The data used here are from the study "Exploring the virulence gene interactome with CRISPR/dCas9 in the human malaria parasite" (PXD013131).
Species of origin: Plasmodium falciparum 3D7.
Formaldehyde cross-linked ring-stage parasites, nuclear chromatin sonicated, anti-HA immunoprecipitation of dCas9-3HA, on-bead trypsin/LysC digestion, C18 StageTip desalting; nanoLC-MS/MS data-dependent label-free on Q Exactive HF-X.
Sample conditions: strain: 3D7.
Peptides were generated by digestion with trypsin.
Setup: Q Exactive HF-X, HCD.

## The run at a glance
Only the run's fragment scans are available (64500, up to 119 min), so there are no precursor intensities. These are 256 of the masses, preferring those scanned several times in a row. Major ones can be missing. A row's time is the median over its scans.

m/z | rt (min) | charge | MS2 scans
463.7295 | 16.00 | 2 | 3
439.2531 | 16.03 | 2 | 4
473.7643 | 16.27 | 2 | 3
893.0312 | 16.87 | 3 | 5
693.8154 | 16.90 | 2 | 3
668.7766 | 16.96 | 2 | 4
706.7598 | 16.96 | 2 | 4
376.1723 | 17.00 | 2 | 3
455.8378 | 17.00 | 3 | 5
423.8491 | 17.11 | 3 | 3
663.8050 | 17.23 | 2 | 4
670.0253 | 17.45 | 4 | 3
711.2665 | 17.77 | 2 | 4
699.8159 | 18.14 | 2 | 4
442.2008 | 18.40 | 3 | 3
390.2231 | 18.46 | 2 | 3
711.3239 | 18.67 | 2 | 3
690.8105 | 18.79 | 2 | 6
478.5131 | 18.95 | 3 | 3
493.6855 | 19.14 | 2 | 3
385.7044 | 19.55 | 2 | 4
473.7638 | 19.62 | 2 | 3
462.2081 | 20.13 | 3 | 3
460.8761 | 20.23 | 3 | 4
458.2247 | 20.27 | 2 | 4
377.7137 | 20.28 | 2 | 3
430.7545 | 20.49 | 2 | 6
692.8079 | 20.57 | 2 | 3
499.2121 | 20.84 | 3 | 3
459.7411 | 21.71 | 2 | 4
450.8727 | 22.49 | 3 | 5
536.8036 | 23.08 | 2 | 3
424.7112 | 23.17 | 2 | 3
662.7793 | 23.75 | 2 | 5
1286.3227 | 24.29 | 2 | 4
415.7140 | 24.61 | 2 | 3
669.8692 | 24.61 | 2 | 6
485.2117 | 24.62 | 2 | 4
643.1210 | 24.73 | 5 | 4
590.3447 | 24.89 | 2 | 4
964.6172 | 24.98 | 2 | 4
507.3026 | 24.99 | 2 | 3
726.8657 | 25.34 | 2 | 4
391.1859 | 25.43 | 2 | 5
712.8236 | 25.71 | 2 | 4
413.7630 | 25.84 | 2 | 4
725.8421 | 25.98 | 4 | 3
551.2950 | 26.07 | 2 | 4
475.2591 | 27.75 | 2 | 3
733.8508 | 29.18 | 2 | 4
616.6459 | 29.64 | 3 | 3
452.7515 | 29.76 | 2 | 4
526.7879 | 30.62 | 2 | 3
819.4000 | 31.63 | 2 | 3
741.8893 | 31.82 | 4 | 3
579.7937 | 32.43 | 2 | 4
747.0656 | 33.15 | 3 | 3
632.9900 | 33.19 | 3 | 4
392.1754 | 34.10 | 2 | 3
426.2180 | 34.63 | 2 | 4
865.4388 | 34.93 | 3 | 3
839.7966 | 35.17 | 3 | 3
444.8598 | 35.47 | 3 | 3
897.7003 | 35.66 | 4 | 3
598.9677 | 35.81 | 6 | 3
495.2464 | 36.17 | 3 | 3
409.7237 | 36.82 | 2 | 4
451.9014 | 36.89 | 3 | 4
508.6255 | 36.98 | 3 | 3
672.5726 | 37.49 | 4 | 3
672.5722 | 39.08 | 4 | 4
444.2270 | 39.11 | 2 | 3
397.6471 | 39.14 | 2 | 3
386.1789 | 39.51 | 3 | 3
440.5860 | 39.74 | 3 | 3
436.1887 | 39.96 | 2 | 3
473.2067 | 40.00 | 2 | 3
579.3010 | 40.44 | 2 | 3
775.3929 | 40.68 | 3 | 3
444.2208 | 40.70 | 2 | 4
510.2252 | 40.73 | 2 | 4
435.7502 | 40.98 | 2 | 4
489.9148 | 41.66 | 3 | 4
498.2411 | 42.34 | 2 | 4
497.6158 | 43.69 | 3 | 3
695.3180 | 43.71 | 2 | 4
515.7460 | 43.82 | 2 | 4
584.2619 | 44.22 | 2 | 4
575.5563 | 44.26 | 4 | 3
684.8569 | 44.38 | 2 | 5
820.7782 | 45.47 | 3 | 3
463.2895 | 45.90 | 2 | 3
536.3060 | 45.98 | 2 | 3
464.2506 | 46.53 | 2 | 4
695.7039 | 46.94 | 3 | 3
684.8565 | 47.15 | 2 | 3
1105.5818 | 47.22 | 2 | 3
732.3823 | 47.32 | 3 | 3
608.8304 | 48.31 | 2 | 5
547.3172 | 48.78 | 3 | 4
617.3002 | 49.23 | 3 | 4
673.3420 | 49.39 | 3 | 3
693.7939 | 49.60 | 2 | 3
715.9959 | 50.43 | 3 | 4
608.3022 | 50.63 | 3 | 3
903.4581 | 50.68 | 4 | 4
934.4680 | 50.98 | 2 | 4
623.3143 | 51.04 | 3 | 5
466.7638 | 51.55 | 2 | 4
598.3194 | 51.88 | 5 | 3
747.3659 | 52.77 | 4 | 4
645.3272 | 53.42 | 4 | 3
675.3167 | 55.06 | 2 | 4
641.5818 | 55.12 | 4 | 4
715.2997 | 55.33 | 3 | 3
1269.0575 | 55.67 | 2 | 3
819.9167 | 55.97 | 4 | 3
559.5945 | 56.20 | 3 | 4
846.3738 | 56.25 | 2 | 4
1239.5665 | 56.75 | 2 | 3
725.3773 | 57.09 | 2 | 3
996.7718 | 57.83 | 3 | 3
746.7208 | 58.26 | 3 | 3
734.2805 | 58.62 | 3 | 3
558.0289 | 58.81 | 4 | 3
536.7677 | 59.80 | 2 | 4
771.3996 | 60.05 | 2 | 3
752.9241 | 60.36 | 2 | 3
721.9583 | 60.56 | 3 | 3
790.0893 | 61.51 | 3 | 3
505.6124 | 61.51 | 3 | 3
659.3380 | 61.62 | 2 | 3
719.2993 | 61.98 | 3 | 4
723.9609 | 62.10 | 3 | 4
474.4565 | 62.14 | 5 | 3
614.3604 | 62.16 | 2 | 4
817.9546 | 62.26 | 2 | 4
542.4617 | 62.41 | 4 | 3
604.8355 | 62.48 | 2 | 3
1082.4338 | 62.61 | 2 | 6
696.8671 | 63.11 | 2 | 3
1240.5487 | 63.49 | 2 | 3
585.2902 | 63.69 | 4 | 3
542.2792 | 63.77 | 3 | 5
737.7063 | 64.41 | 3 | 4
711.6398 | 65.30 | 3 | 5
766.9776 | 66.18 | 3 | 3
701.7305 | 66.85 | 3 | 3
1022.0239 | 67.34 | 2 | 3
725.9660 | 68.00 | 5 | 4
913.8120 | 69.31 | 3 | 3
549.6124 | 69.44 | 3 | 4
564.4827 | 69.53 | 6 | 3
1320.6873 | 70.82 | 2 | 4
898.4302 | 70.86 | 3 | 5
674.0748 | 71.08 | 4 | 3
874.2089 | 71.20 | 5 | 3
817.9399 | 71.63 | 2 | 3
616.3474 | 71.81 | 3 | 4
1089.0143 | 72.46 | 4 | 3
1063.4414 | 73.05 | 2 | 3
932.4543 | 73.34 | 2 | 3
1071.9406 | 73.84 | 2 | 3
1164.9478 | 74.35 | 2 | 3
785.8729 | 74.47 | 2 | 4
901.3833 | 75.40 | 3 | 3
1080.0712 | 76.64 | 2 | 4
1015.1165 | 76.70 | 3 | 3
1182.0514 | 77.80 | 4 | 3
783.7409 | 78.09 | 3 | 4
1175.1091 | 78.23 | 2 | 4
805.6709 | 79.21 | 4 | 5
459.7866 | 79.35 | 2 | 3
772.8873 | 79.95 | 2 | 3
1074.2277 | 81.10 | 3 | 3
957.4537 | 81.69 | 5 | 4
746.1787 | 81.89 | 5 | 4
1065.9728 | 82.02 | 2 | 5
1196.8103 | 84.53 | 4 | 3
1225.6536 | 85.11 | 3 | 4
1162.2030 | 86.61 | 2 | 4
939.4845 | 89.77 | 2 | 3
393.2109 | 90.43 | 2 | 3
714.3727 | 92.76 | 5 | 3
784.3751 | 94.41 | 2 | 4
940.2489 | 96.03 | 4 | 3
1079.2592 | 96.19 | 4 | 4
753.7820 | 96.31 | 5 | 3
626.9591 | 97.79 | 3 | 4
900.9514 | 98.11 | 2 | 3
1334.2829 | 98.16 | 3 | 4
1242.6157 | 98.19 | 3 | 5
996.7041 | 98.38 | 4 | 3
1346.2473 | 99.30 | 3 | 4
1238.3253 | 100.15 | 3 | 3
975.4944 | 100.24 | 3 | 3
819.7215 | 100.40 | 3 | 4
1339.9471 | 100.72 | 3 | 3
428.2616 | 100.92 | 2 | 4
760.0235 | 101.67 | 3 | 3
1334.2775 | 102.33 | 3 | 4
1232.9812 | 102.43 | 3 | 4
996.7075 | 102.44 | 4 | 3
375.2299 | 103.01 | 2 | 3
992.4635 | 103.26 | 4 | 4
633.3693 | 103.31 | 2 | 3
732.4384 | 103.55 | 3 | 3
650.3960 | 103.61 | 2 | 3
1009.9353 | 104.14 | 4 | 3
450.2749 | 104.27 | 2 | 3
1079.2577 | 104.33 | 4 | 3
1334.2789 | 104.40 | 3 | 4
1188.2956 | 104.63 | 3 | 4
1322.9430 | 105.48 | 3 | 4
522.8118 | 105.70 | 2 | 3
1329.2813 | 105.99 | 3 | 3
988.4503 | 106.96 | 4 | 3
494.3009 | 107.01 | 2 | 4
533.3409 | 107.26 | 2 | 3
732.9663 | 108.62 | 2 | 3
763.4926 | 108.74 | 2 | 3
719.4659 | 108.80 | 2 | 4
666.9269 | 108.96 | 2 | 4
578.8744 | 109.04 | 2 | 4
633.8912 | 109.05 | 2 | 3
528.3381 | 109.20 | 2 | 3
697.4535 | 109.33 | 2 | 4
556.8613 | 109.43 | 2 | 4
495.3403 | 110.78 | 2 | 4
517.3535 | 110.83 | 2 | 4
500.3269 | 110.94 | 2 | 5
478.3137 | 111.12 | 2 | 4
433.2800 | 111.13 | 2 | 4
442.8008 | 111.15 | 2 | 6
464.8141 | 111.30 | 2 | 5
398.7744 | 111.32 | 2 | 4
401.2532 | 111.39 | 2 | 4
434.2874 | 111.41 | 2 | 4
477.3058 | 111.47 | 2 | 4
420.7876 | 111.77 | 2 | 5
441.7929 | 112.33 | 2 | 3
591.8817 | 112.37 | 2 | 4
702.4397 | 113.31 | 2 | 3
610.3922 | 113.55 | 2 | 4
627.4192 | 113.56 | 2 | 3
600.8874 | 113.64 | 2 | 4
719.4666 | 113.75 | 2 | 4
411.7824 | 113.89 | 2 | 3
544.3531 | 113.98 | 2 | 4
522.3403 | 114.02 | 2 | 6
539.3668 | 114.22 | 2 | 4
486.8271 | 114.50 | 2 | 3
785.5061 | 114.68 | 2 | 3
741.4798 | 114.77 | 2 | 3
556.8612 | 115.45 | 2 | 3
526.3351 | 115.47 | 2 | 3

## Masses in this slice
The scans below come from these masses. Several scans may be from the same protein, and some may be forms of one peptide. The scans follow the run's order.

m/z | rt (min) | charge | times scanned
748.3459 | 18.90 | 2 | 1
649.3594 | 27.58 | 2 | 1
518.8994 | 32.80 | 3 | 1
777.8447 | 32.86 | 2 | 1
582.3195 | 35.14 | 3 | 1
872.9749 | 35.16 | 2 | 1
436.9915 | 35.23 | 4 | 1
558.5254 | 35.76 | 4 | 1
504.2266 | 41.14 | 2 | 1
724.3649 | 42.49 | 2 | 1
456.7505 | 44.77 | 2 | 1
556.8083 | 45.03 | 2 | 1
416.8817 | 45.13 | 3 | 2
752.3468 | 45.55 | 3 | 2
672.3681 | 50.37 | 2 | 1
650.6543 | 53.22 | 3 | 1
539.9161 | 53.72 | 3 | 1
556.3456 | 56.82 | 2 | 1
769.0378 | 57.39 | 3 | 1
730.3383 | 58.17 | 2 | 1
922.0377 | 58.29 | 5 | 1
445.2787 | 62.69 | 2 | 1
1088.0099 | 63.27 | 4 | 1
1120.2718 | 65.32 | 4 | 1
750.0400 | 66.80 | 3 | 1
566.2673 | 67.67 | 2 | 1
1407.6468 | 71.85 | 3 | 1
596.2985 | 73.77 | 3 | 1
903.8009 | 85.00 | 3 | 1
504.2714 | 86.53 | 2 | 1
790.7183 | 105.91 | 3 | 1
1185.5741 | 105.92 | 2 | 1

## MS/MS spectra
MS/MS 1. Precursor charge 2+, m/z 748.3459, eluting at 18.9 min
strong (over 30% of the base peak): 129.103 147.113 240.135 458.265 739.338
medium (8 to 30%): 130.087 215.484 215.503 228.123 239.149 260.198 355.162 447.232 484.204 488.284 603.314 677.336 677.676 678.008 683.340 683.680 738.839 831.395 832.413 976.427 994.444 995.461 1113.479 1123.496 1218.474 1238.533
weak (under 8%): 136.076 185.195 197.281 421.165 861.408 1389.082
Peptide call: QKDEYNNDNNIK selected as M+1
How sure: 99%
Alternative assignments: none
Interpreted peaks:
129.103: y_1-H2O
130.087: y_1-NH3
136.076: Imm-Y
147.113: y_1
239.149: b_2-H2O
240.135: b_2-NH3
260.198: y_2
355.162: b_3-NH3
484.204: b_4-NH3
488.284: y_4
603.314: y_5
738.839: precursor-H2O++
739.338: precursor-NH3++
831.395: y_7
1123.496: y_9
1218.474: b_10-NH3
1238.533: y_10

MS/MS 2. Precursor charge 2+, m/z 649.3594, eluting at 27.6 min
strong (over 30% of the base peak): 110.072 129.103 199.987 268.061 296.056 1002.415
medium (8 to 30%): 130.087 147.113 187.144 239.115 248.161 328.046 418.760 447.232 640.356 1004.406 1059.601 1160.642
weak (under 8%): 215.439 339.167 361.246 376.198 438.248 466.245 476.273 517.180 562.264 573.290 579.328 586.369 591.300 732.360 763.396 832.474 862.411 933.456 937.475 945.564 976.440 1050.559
Peptide call: HTNILKDDITK
How sure: 99%
Alternative assignments: none
Interpreted peaks:
110.072: Imm-H
129.103: y_1-H2O
130.087: y_1-NH3
147.113: y_1
239.115: b_2
248.161: y_2
361.246: y_3
438.248: a_4
466.245: b_4
476.273: y_4
573.290: y_5-H2O
579.328: b_5
591.300: y_5
640.356: precursor-H2O++
832.474: y_7
937.475: b_8
945.564: y_8
1050.559: b_9
1059.601: y_9

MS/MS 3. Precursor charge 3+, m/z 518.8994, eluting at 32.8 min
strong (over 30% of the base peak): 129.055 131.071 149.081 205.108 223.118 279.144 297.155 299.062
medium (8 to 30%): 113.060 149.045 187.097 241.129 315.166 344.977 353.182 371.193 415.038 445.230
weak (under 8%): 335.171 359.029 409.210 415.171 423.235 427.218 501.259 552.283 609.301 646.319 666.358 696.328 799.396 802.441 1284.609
Peptide call: NHYISEDSGETFR
How sure: 90%
Alternative assignments: none
Interpreted peaks:
415.171: b_3
423.235: y_3
552.283: y_4
609.301: y_5
696.328: y_6

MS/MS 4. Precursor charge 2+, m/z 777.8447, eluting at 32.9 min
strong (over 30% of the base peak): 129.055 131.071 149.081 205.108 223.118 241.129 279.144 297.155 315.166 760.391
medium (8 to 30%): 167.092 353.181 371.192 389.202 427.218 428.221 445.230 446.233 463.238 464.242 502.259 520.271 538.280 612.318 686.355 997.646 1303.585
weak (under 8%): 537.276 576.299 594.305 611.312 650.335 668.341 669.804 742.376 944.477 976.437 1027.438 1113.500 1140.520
Peptide call: NHYISEDSGETFR
How sure: 90%
Alternative assignments: none
Interpreted peaks:
1027.438: y_9
1140.520: y_10
1303.585: y_11

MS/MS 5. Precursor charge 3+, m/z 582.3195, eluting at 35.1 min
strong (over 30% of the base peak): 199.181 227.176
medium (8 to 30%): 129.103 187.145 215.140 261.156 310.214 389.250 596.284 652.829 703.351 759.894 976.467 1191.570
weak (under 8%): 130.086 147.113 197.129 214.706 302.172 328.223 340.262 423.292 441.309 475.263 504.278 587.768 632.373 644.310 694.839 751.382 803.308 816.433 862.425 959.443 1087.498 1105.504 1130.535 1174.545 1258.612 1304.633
Peptide call: LLLTLSQNDDKDKNK
How sure: 99%
Alternative assignments: none
Interpreted peaks:
129.103: y_1-H2O
130.086: y_1-NH3
147.113: y_1
187.145: int. LT-CO
197.129: int. LT-H2O
199.181: a_2
215.140: int. LT
227.176: b_2
261.156: y_2
302.172: int. TLS
310.214: int. LLT-H2O
328.223: int. LLT
340.262: b_3
389.250: y_3
423.292: b_4-H2O
441.309: b_4
504.278: y_4
587.768: y_10-NH3++
596.284: y_10++
632.373: y_5
644.310: y_11-NH3++
652.829: y_11++
694.839: y_12-NH3++
703.351: y_12++
751.382: y_13-NH3++
759.894: y_13++
816.433: y_14++
862.425: y_7
959.443: y_8-NH3
976.467: y_8
1087.498: y_9-NH3
1174.545: y_10-NH3
1191.570: y_10
1304.633: y_11

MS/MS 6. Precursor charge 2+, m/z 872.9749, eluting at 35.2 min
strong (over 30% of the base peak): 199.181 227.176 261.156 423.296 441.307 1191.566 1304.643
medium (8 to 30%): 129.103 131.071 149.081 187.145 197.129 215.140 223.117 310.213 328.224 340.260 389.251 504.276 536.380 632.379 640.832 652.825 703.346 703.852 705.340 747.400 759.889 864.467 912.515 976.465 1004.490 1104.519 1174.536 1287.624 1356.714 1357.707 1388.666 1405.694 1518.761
The same neutral mass as scan 5, in a different charge state and at about the same time. The peaks in common include that scan's y_4, y_5, y_8, y_10, y_11, y_11++, y_12++ and y_13++.
Peptide call: LLLTLSQNDDKDKNK
How sure: 99%
Alternative assignments: none
Interpreted peaks:
129.103: y_1-H2O
187.145: int. LT-CO
197.129: int. LT-H2O
199.181: a_2
215.140: int. LT
227.176: b_2
261.156: y_2
310.213: int. LLT-H2O
328.224: int. LLT
340.260: b_3
389.251: y_3
423.296: b_4-H2O
441.307: b_4
504.276: y_4
536.380: b_5-H2O
632.379: y_5
652.825: y_11++
703.346: y_12++
703.852: y_12++ isotope
747.400: y_6
759.889: y_13++
864.467: precursor-NH3++
976.465: y_8
1104.519: y_9
1174.536: y_10-NH3
1191.566: y_10
1287.624: y_11-NH3
1304.643: y_11
1356.714: b_12
1357.707: b_12 isotope
1388.666: y_12-NH3
1405.694: y_12
1518.761: y_13

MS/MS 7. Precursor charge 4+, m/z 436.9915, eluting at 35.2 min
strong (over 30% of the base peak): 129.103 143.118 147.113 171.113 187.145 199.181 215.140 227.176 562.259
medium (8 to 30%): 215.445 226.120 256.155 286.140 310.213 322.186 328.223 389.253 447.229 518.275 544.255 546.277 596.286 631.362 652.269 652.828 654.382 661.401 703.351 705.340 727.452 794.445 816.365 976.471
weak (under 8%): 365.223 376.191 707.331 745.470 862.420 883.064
The same neutral mass as scan 5, in a different charge state and at about the same time. Shared peaks include scan 5's b_2, y_1, y_3, y_8, y_10++, y_11++ and y_12++.
Peptide call: LLLTLSQNDDKDKNK
How sure: 99%
Alternative assignments: none
Interpreted peaks:
129.103: y_1-H2O
147.113: y_1
199.181: a_2
227.176: b_2
310.213: int. LLT-H2O
328.223: int. LLT
389.253: y_3
544.255: y_9-NH3++
596.286: y_10++
652.828: y_11++
703.351: y_12++
976.471: y_8

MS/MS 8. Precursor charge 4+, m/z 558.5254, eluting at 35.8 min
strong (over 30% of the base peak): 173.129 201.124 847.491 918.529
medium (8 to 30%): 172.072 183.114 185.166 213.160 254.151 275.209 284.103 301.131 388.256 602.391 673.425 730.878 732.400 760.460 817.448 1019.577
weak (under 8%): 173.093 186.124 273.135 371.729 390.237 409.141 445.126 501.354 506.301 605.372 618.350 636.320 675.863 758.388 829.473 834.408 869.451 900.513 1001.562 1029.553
Peptide call: NGVNVDDHNLNGLHNLDDKK
How sure: 90%
Alternative assignments: none
Interpreted peaks:
172.072: b_2
275.209: y_2
390.237: y_3
618.350: y_5
732.400: y_6
869.451: y_7

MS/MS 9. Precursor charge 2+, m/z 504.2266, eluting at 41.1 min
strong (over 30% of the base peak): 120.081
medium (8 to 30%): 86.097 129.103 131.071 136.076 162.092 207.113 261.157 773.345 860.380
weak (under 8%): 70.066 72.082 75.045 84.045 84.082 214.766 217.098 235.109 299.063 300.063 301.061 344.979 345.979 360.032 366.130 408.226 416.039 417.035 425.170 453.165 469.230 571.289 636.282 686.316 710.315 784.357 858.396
Peptide call: FSSDYFNK
How sure: 99%
Alternative assignments: none
Interpreted peaks:
84.082: Imm-K-NH3
120.081: Imm-F
129.103: y_1-H2O
136.076: Imm-Y
207.113: a_2
217.098: b_2-H2O
235.109: b_2
261.157: y_2
366.130: int. SDY
408.226: y_3
453.165: int. SSDY
571.289: y_4
686.316: y_5
773.345: y_6
860.380: y_7

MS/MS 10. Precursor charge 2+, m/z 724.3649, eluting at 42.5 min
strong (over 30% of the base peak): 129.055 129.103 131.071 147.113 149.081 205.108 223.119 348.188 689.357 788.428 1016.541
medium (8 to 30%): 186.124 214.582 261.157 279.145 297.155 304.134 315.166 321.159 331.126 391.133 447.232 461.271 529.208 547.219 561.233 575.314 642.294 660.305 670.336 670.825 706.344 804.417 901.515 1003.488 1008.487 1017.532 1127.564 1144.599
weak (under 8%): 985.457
Peptide call: VGM[+15.9949]QDIVNNISNK
How sure: 99%
Alternative assignments: none
Interpreted peaks:
129.103: a_2
147.113: y_1
261.157: y_2
297.155: int. NIS-H2O
304.134: b_3
315.166: int. NIS
348.188: y_3
461.271: y_4
529.208: b_5-H2O
547.219: b_5
575.314: y_5
642.294: b_6-H2O
660.305: b_6
689.357: y_6
788.428: y_7
901.515: y_8
1016.541: y_9
1127.564: y_10-NH3
1144.599: y_10

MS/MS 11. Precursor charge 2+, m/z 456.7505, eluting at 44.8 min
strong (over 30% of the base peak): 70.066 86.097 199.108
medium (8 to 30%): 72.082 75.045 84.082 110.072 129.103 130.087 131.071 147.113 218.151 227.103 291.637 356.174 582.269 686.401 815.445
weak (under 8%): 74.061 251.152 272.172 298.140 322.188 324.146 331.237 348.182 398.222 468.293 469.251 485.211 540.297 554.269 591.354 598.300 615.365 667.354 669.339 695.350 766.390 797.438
Peptide call: PEAFHLAK
How sure: 99%
Alternative assignments: none
Interpreted peaks:
70.066: Imm-P
84.082: Imm-K-NH3
86.097: Imm-L/I
110.072: Imm-H
129.103: y_1-H2O
130.087: y_1-NH3
147.113: y_1
199.108: a_2
218.151: y_2
227.103: b_2
251.152: int. HL
291.637: b_5++
298.140: b_3
322.188: int. HLA
331.237: y_3
348.182: b_6++
356.174: int. AFH
398.222: int. FHL
468.293: y_4
582.269: b_5
615.365: y_5
667.354: a_6
686.401: y_6
695.350: b_6
766.390: b_7
797.438: y_7-H2O
815.445: y_7

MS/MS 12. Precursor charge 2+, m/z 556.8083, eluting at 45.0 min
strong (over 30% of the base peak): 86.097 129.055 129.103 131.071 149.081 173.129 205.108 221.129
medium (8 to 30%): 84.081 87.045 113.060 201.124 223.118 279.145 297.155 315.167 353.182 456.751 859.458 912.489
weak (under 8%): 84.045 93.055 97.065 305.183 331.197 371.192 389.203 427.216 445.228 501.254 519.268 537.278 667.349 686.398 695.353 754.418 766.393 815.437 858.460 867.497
Against scan 11, this peptide measures about 200.12 Da heavier. Shared peaks include scan 11's y_6 and y_7. Shifted by that mass: that scan's b_2 to 427.216 (b_4 here).
Peptide call: SLPEAFHLAK
How sure: 90%
Alternative assignments: none
Interpreted peaks:
84.045: Imm-E-H2O
84.081: Imm-K-NH3
86.097: Imm-L/I
129.103: y_1-H2O
173.129: a_2
201.124: b_2
427.216: b_4
456.751: y_8++
686.398: y_6
815.437: y_7
912.489: y_8

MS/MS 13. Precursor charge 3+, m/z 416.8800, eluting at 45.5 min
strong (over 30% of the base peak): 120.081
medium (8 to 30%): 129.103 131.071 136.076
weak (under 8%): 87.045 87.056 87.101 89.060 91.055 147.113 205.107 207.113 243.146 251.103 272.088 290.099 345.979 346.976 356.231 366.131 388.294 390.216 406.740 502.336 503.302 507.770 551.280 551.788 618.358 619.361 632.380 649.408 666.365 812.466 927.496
Against scan 9, this peptide measures about 241.18 Da heavier. Moved by the same mass: that scan's y_2 to 502.336 (y_4 here), y_3 to 649.408 (y_5 here), y_4 to 812.466 (y_6 here), y_5 to 927.496 (y_7 here).
Peptide call: FSSDYFNKLK
How sure: 99%
Alternative assignments: none
Interpreted peaks:
87.056: Imm-N
120.081: Imm-F
129.103: y_1-H2O
136.076: Imm-Y
147.113: y_1
207.113: a_2
243.146: int. NK
272.088: int. SSD-H2O
290.099: int. SSD
356.231: int. NKL
366.131: int. SDY
388.294: y_3
390.216: int. FNK
406.740: y_6++
502.336: y_4
503.302: int. FNKL
507.770: y_8++
551.280: y_9++
632.380: y_5-NH3
649.408: y_5
812.466: y_6
927.496: y_7

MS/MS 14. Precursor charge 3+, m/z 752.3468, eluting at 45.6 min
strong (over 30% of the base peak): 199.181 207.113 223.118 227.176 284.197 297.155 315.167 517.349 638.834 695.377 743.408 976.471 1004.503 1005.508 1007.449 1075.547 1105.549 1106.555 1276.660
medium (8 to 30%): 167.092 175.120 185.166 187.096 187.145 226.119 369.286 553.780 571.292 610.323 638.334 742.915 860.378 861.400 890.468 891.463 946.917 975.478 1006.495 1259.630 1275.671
Peptide call: SFKEEGDNVNKFSSDYFNK
How sure: 60%
Alternative assignments: none
Interpreted peaks:
207.113: a_2
571.292: y_4
860.378: y_7
946.917: y_16++
1007.449: y_8

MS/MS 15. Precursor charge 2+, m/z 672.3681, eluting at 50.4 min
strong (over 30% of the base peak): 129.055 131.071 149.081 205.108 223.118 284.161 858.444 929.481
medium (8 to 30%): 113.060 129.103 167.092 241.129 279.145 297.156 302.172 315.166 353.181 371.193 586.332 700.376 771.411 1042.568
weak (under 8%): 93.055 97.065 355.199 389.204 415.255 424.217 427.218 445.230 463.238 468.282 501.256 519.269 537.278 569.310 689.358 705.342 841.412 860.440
Peptide call: TSILASANPINSR
How sure: 99%
Alternative assignments: none
Interpreted peaks:
284.161: b_3-H2O
297.156: int. INS-H2O
302.172: b_3
315.166: int. INS
415.255: b_4
468.282: b_5-H2O
569.310: y_5-NH3
586.332: y_5
700.376: y_6
771.411: y_7
841.412: y_8-NH3
858.444: y_8
929.481: y_9
1042.568: y_10

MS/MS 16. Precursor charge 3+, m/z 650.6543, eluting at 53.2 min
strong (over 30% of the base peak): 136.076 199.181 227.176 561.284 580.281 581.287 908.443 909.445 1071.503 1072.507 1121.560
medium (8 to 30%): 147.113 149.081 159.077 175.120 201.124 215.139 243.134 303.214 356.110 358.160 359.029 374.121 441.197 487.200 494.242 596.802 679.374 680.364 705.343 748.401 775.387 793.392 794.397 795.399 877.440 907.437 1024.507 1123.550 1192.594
Peptide call: SAIEEDIAPFETNTEKR
How sure: 99%
Alternative assignments: none
Interpreted peaks:
159.077: b_2
175.120: y_1
303.214: y_2
356.110: int. EED-H2O
358.160: int. EDI
374.121: int. EED
561.284: y_9++
596.802: y_10++
748.401: y_6
775.387: y_13++
877.440: y_7
908.443: b_9-H2O
1024.507: y_8
1121.560: y_9
1192.594: y_10

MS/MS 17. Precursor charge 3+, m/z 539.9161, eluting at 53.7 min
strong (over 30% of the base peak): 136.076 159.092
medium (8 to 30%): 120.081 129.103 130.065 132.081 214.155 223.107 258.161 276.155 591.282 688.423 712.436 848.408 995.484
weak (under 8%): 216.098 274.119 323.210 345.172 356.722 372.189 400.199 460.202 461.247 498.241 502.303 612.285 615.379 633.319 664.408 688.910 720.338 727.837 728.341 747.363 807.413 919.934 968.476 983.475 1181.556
Peptide call: YSWWFTNKNDEK
How sure: 99%
Alternative assignments: none
Interpreted peaks:
120.081: Imm-F
129.103: y_1-H2O
136.076: Imm-Y
159.092: Imm-W
216.098: int. TN
223.107: a_2
274.119: int. SW
276.155: y_2
498.241: y_8++
591.282: y_9++
633.319: y_5
727.837: y_11++
728.341: y_11++ isotope
747.363: y_6
848.408: y_7
995.484: y_8
1181.556: y_9

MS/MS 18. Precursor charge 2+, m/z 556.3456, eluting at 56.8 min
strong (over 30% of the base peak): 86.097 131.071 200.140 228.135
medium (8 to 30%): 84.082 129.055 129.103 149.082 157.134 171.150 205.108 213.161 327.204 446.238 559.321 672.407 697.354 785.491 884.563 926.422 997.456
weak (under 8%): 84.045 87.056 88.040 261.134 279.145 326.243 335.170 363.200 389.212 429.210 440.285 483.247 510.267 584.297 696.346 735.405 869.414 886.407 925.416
Peptide call: NIVLIIGNQK
How sure: 99%
Alternative assignments: none
Interpreted peaks:
84.045: Imm-Q-NH3
84.082: Imm-K-NH3
86.097: Imm-L/I
87.056: a_1
129.103: y_1-H2O
200.140: a_2
213.161: int. IV
228.135: b_2
326.243: int. IVL
327.204: b_3
389.212: y_3
429.210: y_4-NH3
440.285: b_4
446.238: y_4
559.321: y_5
672.407: y_6
785.491: y_7
884.563: y_8

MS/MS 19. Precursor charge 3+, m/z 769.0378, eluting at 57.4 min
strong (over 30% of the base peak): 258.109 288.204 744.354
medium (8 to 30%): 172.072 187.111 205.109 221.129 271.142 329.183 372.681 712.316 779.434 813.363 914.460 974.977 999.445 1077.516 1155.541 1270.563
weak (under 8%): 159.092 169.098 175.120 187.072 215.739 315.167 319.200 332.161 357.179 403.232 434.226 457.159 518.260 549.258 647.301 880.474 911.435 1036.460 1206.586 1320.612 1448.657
Peptide call: AADVGADLSGKNEYGIPEDDIR
How sure: 99%
Alternative assignments: none
Interpreted peaks:
175.120: y_1
187.072: int. AD
258.109: b_3
288.204: y_2
329.183: a_4
357.179: b_4
372.681: y_6++
403.232: y_3
457.159: int. PEDD
518.260: y_4
647.301: y_5
744.354: y_6
914.460: y_8
974.977: y_18++
1077.516: y_9
1320.612: y_11
1448.657: b_15

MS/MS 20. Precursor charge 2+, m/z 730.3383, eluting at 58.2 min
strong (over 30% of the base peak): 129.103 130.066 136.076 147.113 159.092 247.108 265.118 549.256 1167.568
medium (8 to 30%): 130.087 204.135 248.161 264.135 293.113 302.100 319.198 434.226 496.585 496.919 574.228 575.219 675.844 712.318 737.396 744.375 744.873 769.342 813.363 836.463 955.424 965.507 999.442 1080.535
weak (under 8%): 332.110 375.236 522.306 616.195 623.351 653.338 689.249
Peptide call: YESDEVNTFLSR
How sure: 99%
Alternative assignments: none
Interpreted peaks:
136.076: Imm-Y
265.118: a_2
293.113: b_2
332.110: int. ESD
375.236: y_3
522.306: y_4
623.351: y_5
737.396: y_6
836.463: y_7
965.507: y_8
1080.535: y_9
1167.568: y_10

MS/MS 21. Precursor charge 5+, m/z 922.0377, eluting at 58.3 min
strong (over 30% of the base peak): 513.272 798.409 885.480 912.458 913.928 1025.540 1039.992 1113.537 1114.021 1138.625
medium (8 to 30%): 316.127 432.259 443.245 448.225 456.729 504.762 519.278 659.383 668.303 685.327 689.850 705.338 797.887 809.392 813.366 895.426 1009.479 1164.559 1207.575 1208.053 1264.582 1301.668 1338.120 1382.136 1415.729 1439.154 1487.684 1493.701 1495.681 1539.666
Peptide call: KNVDNNLNLLYNNSNNSFNSTFNQNQTDHENLPEQVREK
How sure: 90%
Alternative assignments: none
Interpreted peaks:
316.127: int. NNS
432.259: y_3
443.245: y_7++
448.225: b_8-NH3++
456.729: b_8++
504.762: b_9-NH3++
513.272: b_9++
659.383: y_5
668.303: b_6-NH3
685.327: b_6
689.850: y_11++
797.887: y_13++
798.409: b_7
885.480: y_7
895.426: b_8-NH3
912.458: b_8
913.928: b_16-H2O++
1025.540: b_9
1039.992: b_18++
1113.537: y_18++
1138.625: b_10
1207.575: y_20++
1264.582: b_22++
1301.668: b_11
1338.120: y_22++
1415.729: b_12
1495.681: y_25++

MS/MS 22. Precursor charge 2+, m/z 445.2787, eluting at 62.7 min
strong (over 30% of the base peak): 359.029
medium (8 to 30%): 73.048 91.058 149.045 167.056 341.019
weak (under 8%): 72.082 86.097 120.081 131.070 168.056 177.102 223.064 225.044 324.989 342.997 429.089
Peptide call: GFVLNLVK
How sure: 60%
Alternative assignments: none
Interpreted peaks:
72.082: Imm-V
86.097: Imm-L/I
120.081: Imm-F
177.102: a_2

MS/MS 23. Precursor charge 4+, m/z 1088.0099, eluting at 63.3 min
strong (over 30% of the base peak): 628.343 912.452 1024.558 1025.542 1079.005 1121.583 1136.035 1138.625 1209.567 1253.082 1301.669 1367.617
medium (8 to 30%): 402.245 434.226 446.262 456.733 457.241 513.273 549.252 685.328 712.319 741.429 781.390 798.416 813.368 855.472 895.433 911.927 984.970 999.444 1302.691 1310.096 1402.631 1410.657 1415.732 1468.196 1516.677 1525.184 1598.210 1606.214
Compared with scan 21, this peptide measures about 257.14 Da lighter. The peaks in common include scan 21's b_6, b_7, b_8, b_8++, b_9, b_9++, b_10 and b_12. Shifted by that mass, divided by the ion's charge: scan 21's y_5 to 402.245 (y_3 here), y_7 to 628.343 (y_5 here), y_18++ to 984.970 (y_16++ here), y_20++ to 1079.005 (y_18++ here), y_22++ to 1209.567 (y_20++ here).
Peptide call: KNVDNNLNLLYNNSNNSFNSTFNQNQTDHENLPEQVR
How sure: 99%
Alternative assignments: none
Interpreted peaks:
402.245: y_3
456.733: b_8++
457.241: b_4
513.273: b_9++
628.343: y_5
685.328: b_6
741.429: y_6
781.390: b_7-NH3
798.416: b_7
855.472: y_7
895.433: b_8-NH3
912.452: b_8
984.970: y_16++
1025.542: b_9
1079.005: y_18++
1121.583: y_9
1136.035: y_19++
1138.625: b_10
1209.567: y_20++
1253.082: y_21++
1310.096: y_22++
1410.657: y_24++
1415.732: b_12
1606.214: y_27++

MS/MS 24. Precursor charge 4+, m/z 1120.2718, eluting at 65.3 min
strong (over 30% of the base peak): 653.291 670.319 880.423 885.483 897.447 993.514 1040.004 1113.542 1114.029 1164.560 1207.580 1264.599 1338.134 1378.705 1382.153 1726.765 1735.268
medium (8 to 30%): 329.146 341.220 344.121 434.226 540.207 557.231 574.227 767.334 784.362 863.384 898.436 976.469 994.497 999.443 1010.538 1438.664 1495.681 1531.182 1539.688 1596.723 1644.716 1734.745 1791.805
Against scan 21, the neutral mass is about 128.09 Da lighter. The peaks in common include that scan's y_7, y_18++, y_20++, y_22++ and y_25++. Moved by the same mass: that scan's b_6 to 557.231 (b_5 here), b_7 to 670.319 (b_6 here), b_8 to 784.362 (b_7 here), b_9 to 897.447 (b_8 here), b_10 to 1010.538 (b_9 here).
Peptide call: NVDNNLNLLYNNSNNSFNSTFNQNQTDHENLPEQVREK
How sure: 90%
Alternative assignments: none
Interpreted peaks:
329.146: b_3
341.220: int. LNL
344.121: int. DNN
540.207: b_5-NH3
557.231: b_5
653.291: b_6-NH3
670.319: b_6
767.334: b_7-NH3
784.362: b_7
880.423: b_8-NH3
885.483: y_7
897.447: b_8
993.514: b_9-NH3
1010.538: b_9
1040.004: y_17++
1113.542: y_18++
1207.580: y_20++
1264.599: y_21++
1338.134: y_22++
1378.705: y_11
1438.664: y_24++
1495.681: y_25++
1644.716: y_28-NH3++

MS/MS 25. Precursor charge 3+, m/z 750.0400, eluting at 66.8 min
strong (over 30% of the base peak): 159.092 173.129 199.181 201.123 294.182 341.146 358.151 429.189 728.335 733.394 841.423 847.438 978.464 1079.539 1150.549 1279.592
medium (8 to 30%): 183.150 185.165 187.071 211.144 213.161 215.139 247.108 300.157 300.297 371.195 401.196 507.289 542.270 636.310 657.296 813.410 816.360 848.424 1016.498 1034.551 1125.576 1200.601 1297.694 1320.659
Peptide call: YGHALDALKEATMNPENVFK
How sure: 99%
Alternative assignments: none
Interpreted peaks:
187.071: int. DA
294.182: y_2
300.157: int. ALD
341.146: int. NPE
358.151: b_3
371.195: int. ALDA
401.196: a_4
429.189: b_4
507.289: y_4
542.270: b_5
657.296: b_6
728.335: b_7
733.394: y_6
841.423: b_8
847.438: y_7
978.464: y_8
1079.539: y_9
1150.549: y_10
1279.592: y_11

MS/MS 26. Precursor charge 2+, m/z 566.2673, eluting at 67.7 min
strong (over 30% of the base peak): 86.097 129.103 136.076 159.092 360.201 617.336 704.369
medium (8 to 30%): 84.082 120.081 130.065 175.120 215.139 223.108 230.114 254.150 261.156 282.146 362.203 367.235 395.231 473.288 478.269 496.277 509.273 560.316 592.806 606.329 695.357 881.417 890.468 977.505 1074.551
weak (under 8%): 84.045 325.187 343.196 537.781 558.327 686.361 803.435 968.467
Compared with scan 17, this peptide measures about 486.21 Da lighter. Shifted by that mass: scan 17's y_6 to 261.156 (y_2 here), y_7 to 362.203 (y_3 here), y_8 to 509.273 (y_4 here), y_9 to 695.357 (y_5 here).
Peptide call: YSWWFTNK
How sure: 99%
Alternative assignments: none
Interpreted peaks:
84.082: Imm-K-NH3
120.081: Imm-F
129.103: y_1-H2O
136.076: Imm-Y
159.092: Imm-W
223.108: a_2
261.156: y_2
362.203: y_3
509.273: y_4
695.357: y_5
968.467: y_7

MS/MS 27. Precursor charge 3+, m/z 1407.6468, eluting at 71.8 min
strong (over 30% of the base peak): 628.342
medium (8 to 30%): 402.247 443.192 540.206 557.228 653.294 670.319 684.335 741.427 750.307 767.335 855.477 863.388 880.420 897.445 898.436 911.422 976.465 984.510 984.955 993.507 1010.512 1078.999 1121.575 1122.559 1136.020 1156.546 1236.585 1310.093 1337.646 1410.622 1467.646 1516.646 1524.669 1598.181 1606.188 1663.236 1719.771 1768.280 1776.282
Relative to scan 23, this peptide measures about 128.09 Da lighter. Shared peaks include scan 23's y_6, y_7, y_9, y_16++, y_18++, y_19++, y_22++ and y_27++. Shifted by that mass: scan 23's b_6 to 557.228 (b_5 here), b_7 to 670.319 (b_6 here), b_9 to 897.445 (b_8 here), b_10 to 1010.512 (b_9 here).
Peptide call: NVDNNLNLLYNNSNNSFNSTFNQNQTDHENLPEQVR
How sure: 99%
Alternative assignments: none
Interpreted peaks:
402.247: y_3
443.192: b_4
540.206: b_5-NH3
557.228: b_5
628.342: y_5
653.294: b_6-NH3
670.319: b_6
741.427: y_6
767.335: b_7-NH3
855.477: y_7
880.420: b_8-NH3
897.445: b_8
911.422: y_15++
976.465: y_16-NH3++
984.510: y_8
984.955: y_16++
993.507: b_9-NH3
1010.512: b_9
1078.999: y_18++
1121.575: y_9
1136.020: y_19++
1156.546: b_10-NH3
1236.585: y_10
1310.093: y_22++
1337.646: y_11
1410.622: y_24++
1467.646: y_25++
1524.669: y_26++
1606.188: y_27++
1776.282: y_30++

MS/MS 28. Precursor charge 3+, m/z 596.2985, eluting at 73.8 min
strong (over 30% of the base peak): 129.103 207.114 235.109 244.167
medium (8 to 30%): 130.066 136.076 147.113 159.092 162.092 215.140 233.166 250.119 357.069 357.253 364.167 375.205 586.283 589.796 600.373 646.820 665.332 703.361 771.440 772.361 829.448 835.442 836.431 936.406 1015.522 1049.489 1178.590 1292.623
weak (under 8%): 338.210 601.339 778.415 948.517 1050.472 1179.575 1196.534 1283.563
Peptide call: FSFLNYWNDKDIPK
How sure: 99%
Alternative assignments: none
Interpreted peaks:
129.103: y_1-H2O
136.076: Imm-Y
147.113: y_1
159.092: Imm-W
207.114: a_2
235.109: b_2
244.167: y_2
357.253: y_3
364.167: b_3-H2O
375.205: int. FLN
589.796: y_9++
600.373: y_5
646.820: y_10++
703.361: y_11++
829.448: y_7
1015.522: y_8
1178.590: y_9
1292.623: y_10

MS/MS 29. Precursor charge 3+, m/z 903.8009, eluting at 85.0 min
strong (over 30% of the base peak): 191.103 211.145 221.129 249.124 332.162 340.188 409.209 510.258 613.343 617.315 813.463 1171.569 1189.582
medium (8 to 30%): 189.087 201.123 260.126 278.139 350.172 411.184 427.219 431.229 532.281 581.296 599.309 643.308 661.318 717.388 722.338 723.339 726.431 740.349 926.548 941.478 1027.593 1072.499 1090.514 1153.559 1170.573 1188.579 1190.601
Peptide call: INTGNVYISDASGLNYTLSLPNNIR
How sure: 90%
Alternative assignments: none
Interpreted peaks:
613.343: y_5
726.431: y_6
813.463: y_7
926.548: y_8
1027.593: y_9

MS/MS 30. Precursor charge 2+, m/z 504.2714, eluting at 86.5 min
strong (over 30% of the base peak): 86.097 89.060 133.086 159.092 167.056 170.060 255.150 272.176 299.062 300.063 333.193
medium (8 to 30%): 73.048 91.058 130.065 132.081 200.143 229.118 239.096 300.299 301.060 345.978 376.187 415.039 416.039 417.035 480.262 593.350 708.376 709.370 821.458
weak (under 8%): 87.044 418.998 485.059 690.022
Peptide call: WLDIFWK
How sure: 99%
Alternative assignments: none
Interpreted peaks:
86.097: Imm-L/I
159.092: Imm-W
272.176: a_2
333.193: y_2
376.187: int. DIF
480.262: y_3
593.350: y_4
708.376: y_5
821.458: y_6

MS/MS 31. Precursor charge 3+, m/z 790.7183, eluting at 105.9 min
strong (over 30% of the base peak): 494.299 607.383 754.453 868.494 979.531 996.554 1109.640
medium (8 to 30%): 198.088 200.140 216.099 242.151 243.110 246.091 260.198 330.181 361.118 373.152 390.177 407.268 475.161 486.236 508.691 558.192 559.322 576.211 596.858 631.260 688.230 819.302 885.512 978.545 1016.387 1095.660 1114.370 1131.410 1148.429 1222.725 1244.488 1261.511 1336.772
Peptide call: MNDNTENNTNLLQNFLSFIK
How sure: 99%
Alternative assignments: none
Interpreted peaks:
198.088: int. NT-H2O
216.099: int. NT
242.151: int. LQ
243.110: int. QN
246.091: b_2
260.198: y_2
361.118: b_3
390.177: int. QNF
407.268: y_3
475.161: b_4
494.299: y_4
576.211: b_5
607.383: y_5
688.230: b_6-NH3
754.453: y_6
819.302: b_7
868.494: y_7
978.545: y_8-H2O
979.531: y_8-NH3
996.554: y_8
1016.387: b_9-H2O
1109.640: y_9
1131.410: b_10-NH3
1148.429: b_10
1222.725: y_10
1244.488: b_11-NH3
1261.511: b_11
1336.772: y_11

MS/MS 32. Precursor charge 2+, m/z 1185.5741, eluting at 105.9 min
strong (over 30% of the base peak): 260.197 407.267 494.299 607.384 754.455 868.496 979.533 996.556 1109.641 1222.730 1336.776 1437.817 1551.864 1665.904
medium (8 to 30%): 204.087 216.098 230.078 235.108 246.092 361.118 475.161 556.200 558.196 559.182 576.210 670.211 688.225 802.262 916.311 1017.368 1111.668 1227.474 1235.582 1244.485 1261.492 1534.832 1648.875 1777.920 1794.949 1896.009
The same neutral mass as scan 31, at another charge and at about the same time. The peaks in common include scan 31's y_4, y_5, y_6, y_7, y_8, y_9, y_10 and y_11.
Peptide call: MNDNTENNTNLLQNFLSFIK
How sure: 99%
Alternative assignments: none
Interpreted peaks:
216.098: int. NT
230.078: int. ND
235.108: int. SF
246.092: b_2
260.197: y_2
361.118: b_3
407.267: y_3
475.161: b_4
494.299: y_4
558.196: b_5-H2O
559.182: b_5-NH3
576.210: b_5
607.384: y_5
688.225: b_6-NH3
754.455: y_6
868.496: y_7
916.311: b_8-NH3
979.533: y_8-NH3
996.556: y_8
1017.368: b_9-NH3
1109.641: y_9
1222.730: y_10
1244.485: b_11-NH3
1336.776: y_11
1437.817: y_12
1534.832: y_13-NH3
1551.864: y_13
1648.875: y_14-NH3
1665.904: y_14
1777.920: y_15-NH3
1794.949: y_15
1896.009: y_16

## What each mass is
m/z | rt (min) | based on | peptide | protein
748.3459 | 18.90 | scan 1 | QKDEYNNDNNIK selected as M+1 | Rhoptry protein (Q8I5C6)
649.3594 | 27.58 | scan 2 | HTNILKDDITK | Rhoptry protein (Q8I5C6)
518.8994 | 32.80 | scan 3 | NHYISEDSGETFR | Sortilin (Q8IKV8)
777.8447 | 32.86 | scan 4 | NHYISEDSGETFR | Sortilin (Q8IKV8)
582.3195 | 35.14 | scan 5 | LLLTLSQNDDKDKNK | Rhoptry protein (Q8I5C6)
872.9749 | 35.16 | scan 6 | LLLTLSQNDDKDKNK | Rhoptry protein (Q8I5C6)
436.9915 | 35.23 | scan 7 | LLLTLSQNDDKDKNK | Rhoptry protein (Q8I5C6)
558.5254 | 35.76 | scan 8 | NGVNVDDHNLNGLHNLDDKK | Rhoptry protein (Q8I5C6)
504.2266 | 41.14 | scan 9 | FSSDYFNK | Rhoptry protein (Q8I5C6)
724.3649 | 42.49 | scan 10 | VGM[+15.9949]QDIVNNISNK | Rhoptry protein (Q8I5C6)
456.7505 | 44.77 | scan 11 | PEAFHLAK | Rhoptry protein (Q8I5C6)
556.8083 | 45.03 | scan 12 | SLPEAFHLAK | Rhoptry protein (Q8I5C6)
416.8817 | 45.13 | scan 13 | FSSDYFNKLK | Rhoptry protein (Q8I5C6)
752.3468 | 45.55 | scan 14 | SFKEEGDNVNKFSSDYFNK (uncertain) | Rhoptry protein (Q8I5C6), if the peptide is right
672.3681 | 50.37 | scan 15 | TSILASANPINSR | DNA helicase (Q8IEE5)
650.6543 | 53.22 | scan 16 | SAIEEDIAPFETNTEKR | Sortilin (Q8IKV8)
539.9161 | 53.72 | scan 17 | YSWWFTNKNDEK | Rhoptry protein (Q8I5C6)
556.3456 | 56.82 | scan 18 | NIVLIIGNQK | Sortilin (Q8IKV8)
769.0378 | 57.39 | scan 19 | AADVGADLSGKNEYGIPEDDIR | H(+)-exporting diphosphatase (Q8IKR1)
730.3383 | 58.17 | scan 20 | YESDEVNTFLSR | Sortilin (Q8IKV8)
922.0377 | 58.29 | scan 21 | KNVDNNLNLLYNNSNNSFNSTFNQNQTDHENLPEQVREK | Rhoptry protein (Q8I5C6)
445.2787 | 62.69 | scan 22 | GFVLNLVK (uncertain) | Rhoptry protein (Q8I5C6), if the peptide is right
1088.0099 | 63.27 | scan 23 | KNVDNNLNLLYNNSNNSFNSTFNQNQTDHENLPEQVR | Rhoptry protein (Q8I5C6)
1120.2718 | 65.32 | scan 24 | NVDNNLNLLYNNSNNSFNSTFNQNQTDHENLPEQVREK | Rhoptry protein (Q8I5C6)
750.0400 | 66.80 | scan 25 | YGHALDALKEATMNPENVFK | eIF2alpha
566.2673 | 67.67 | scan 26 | YSWWFTNK | Rhoptry protein (Q8I5C6)
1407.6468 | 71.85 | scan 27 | NVDNNLNLLYNNSNNSFNSTFNQNQTDHENLPEQVR | Rhoptry protein (Q8I5C6)
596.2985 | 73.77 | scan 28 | FSFLNYWNDKDIPK | Rhoptry protein (Q8I5C6)
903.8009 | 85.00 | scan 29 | INTGNVYISDASGLNYTLSLPNNIR | Sortilin (Q8IKV8)
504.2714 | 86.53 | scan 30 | WLDIFWK | Rhoptry protein (Q8I5C6)
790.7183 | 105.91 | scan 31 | MNDNTENNTNLLQNFLSFIK | Rhoptry protein (Q8I5C6)
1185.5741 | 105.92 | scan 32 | MNDNTENNTNLLQNFLSFIK | Rhoptry protein (Q8I5C6)

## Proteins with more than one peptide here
- Scans 1, 2, 5, 6, 7, 8, 9, 10, 11, 12, 13, 17, 21, 23, 24, 26, 27, 28, 30, 31 and 32: 18 peptides of Rhoptry protein (PF3D7_1229300, Q8I5C6). These scans cover residues 28-37, 72-84, 161-171, 194-203, 215-229, 241-260, 264-275, 301-351, 361-367, 393-412 and 415-428 of its 990 residues. Scans 14 and 22 may belong here too.
- Scans 3, 4, 16, 18, 20 and 29: 5 peptides of Sortilin (PF3D7_1451800, Q8IKV8). These scans cover residues 149-171, 361-385, 426-442 and 526-537 of its 895 residues.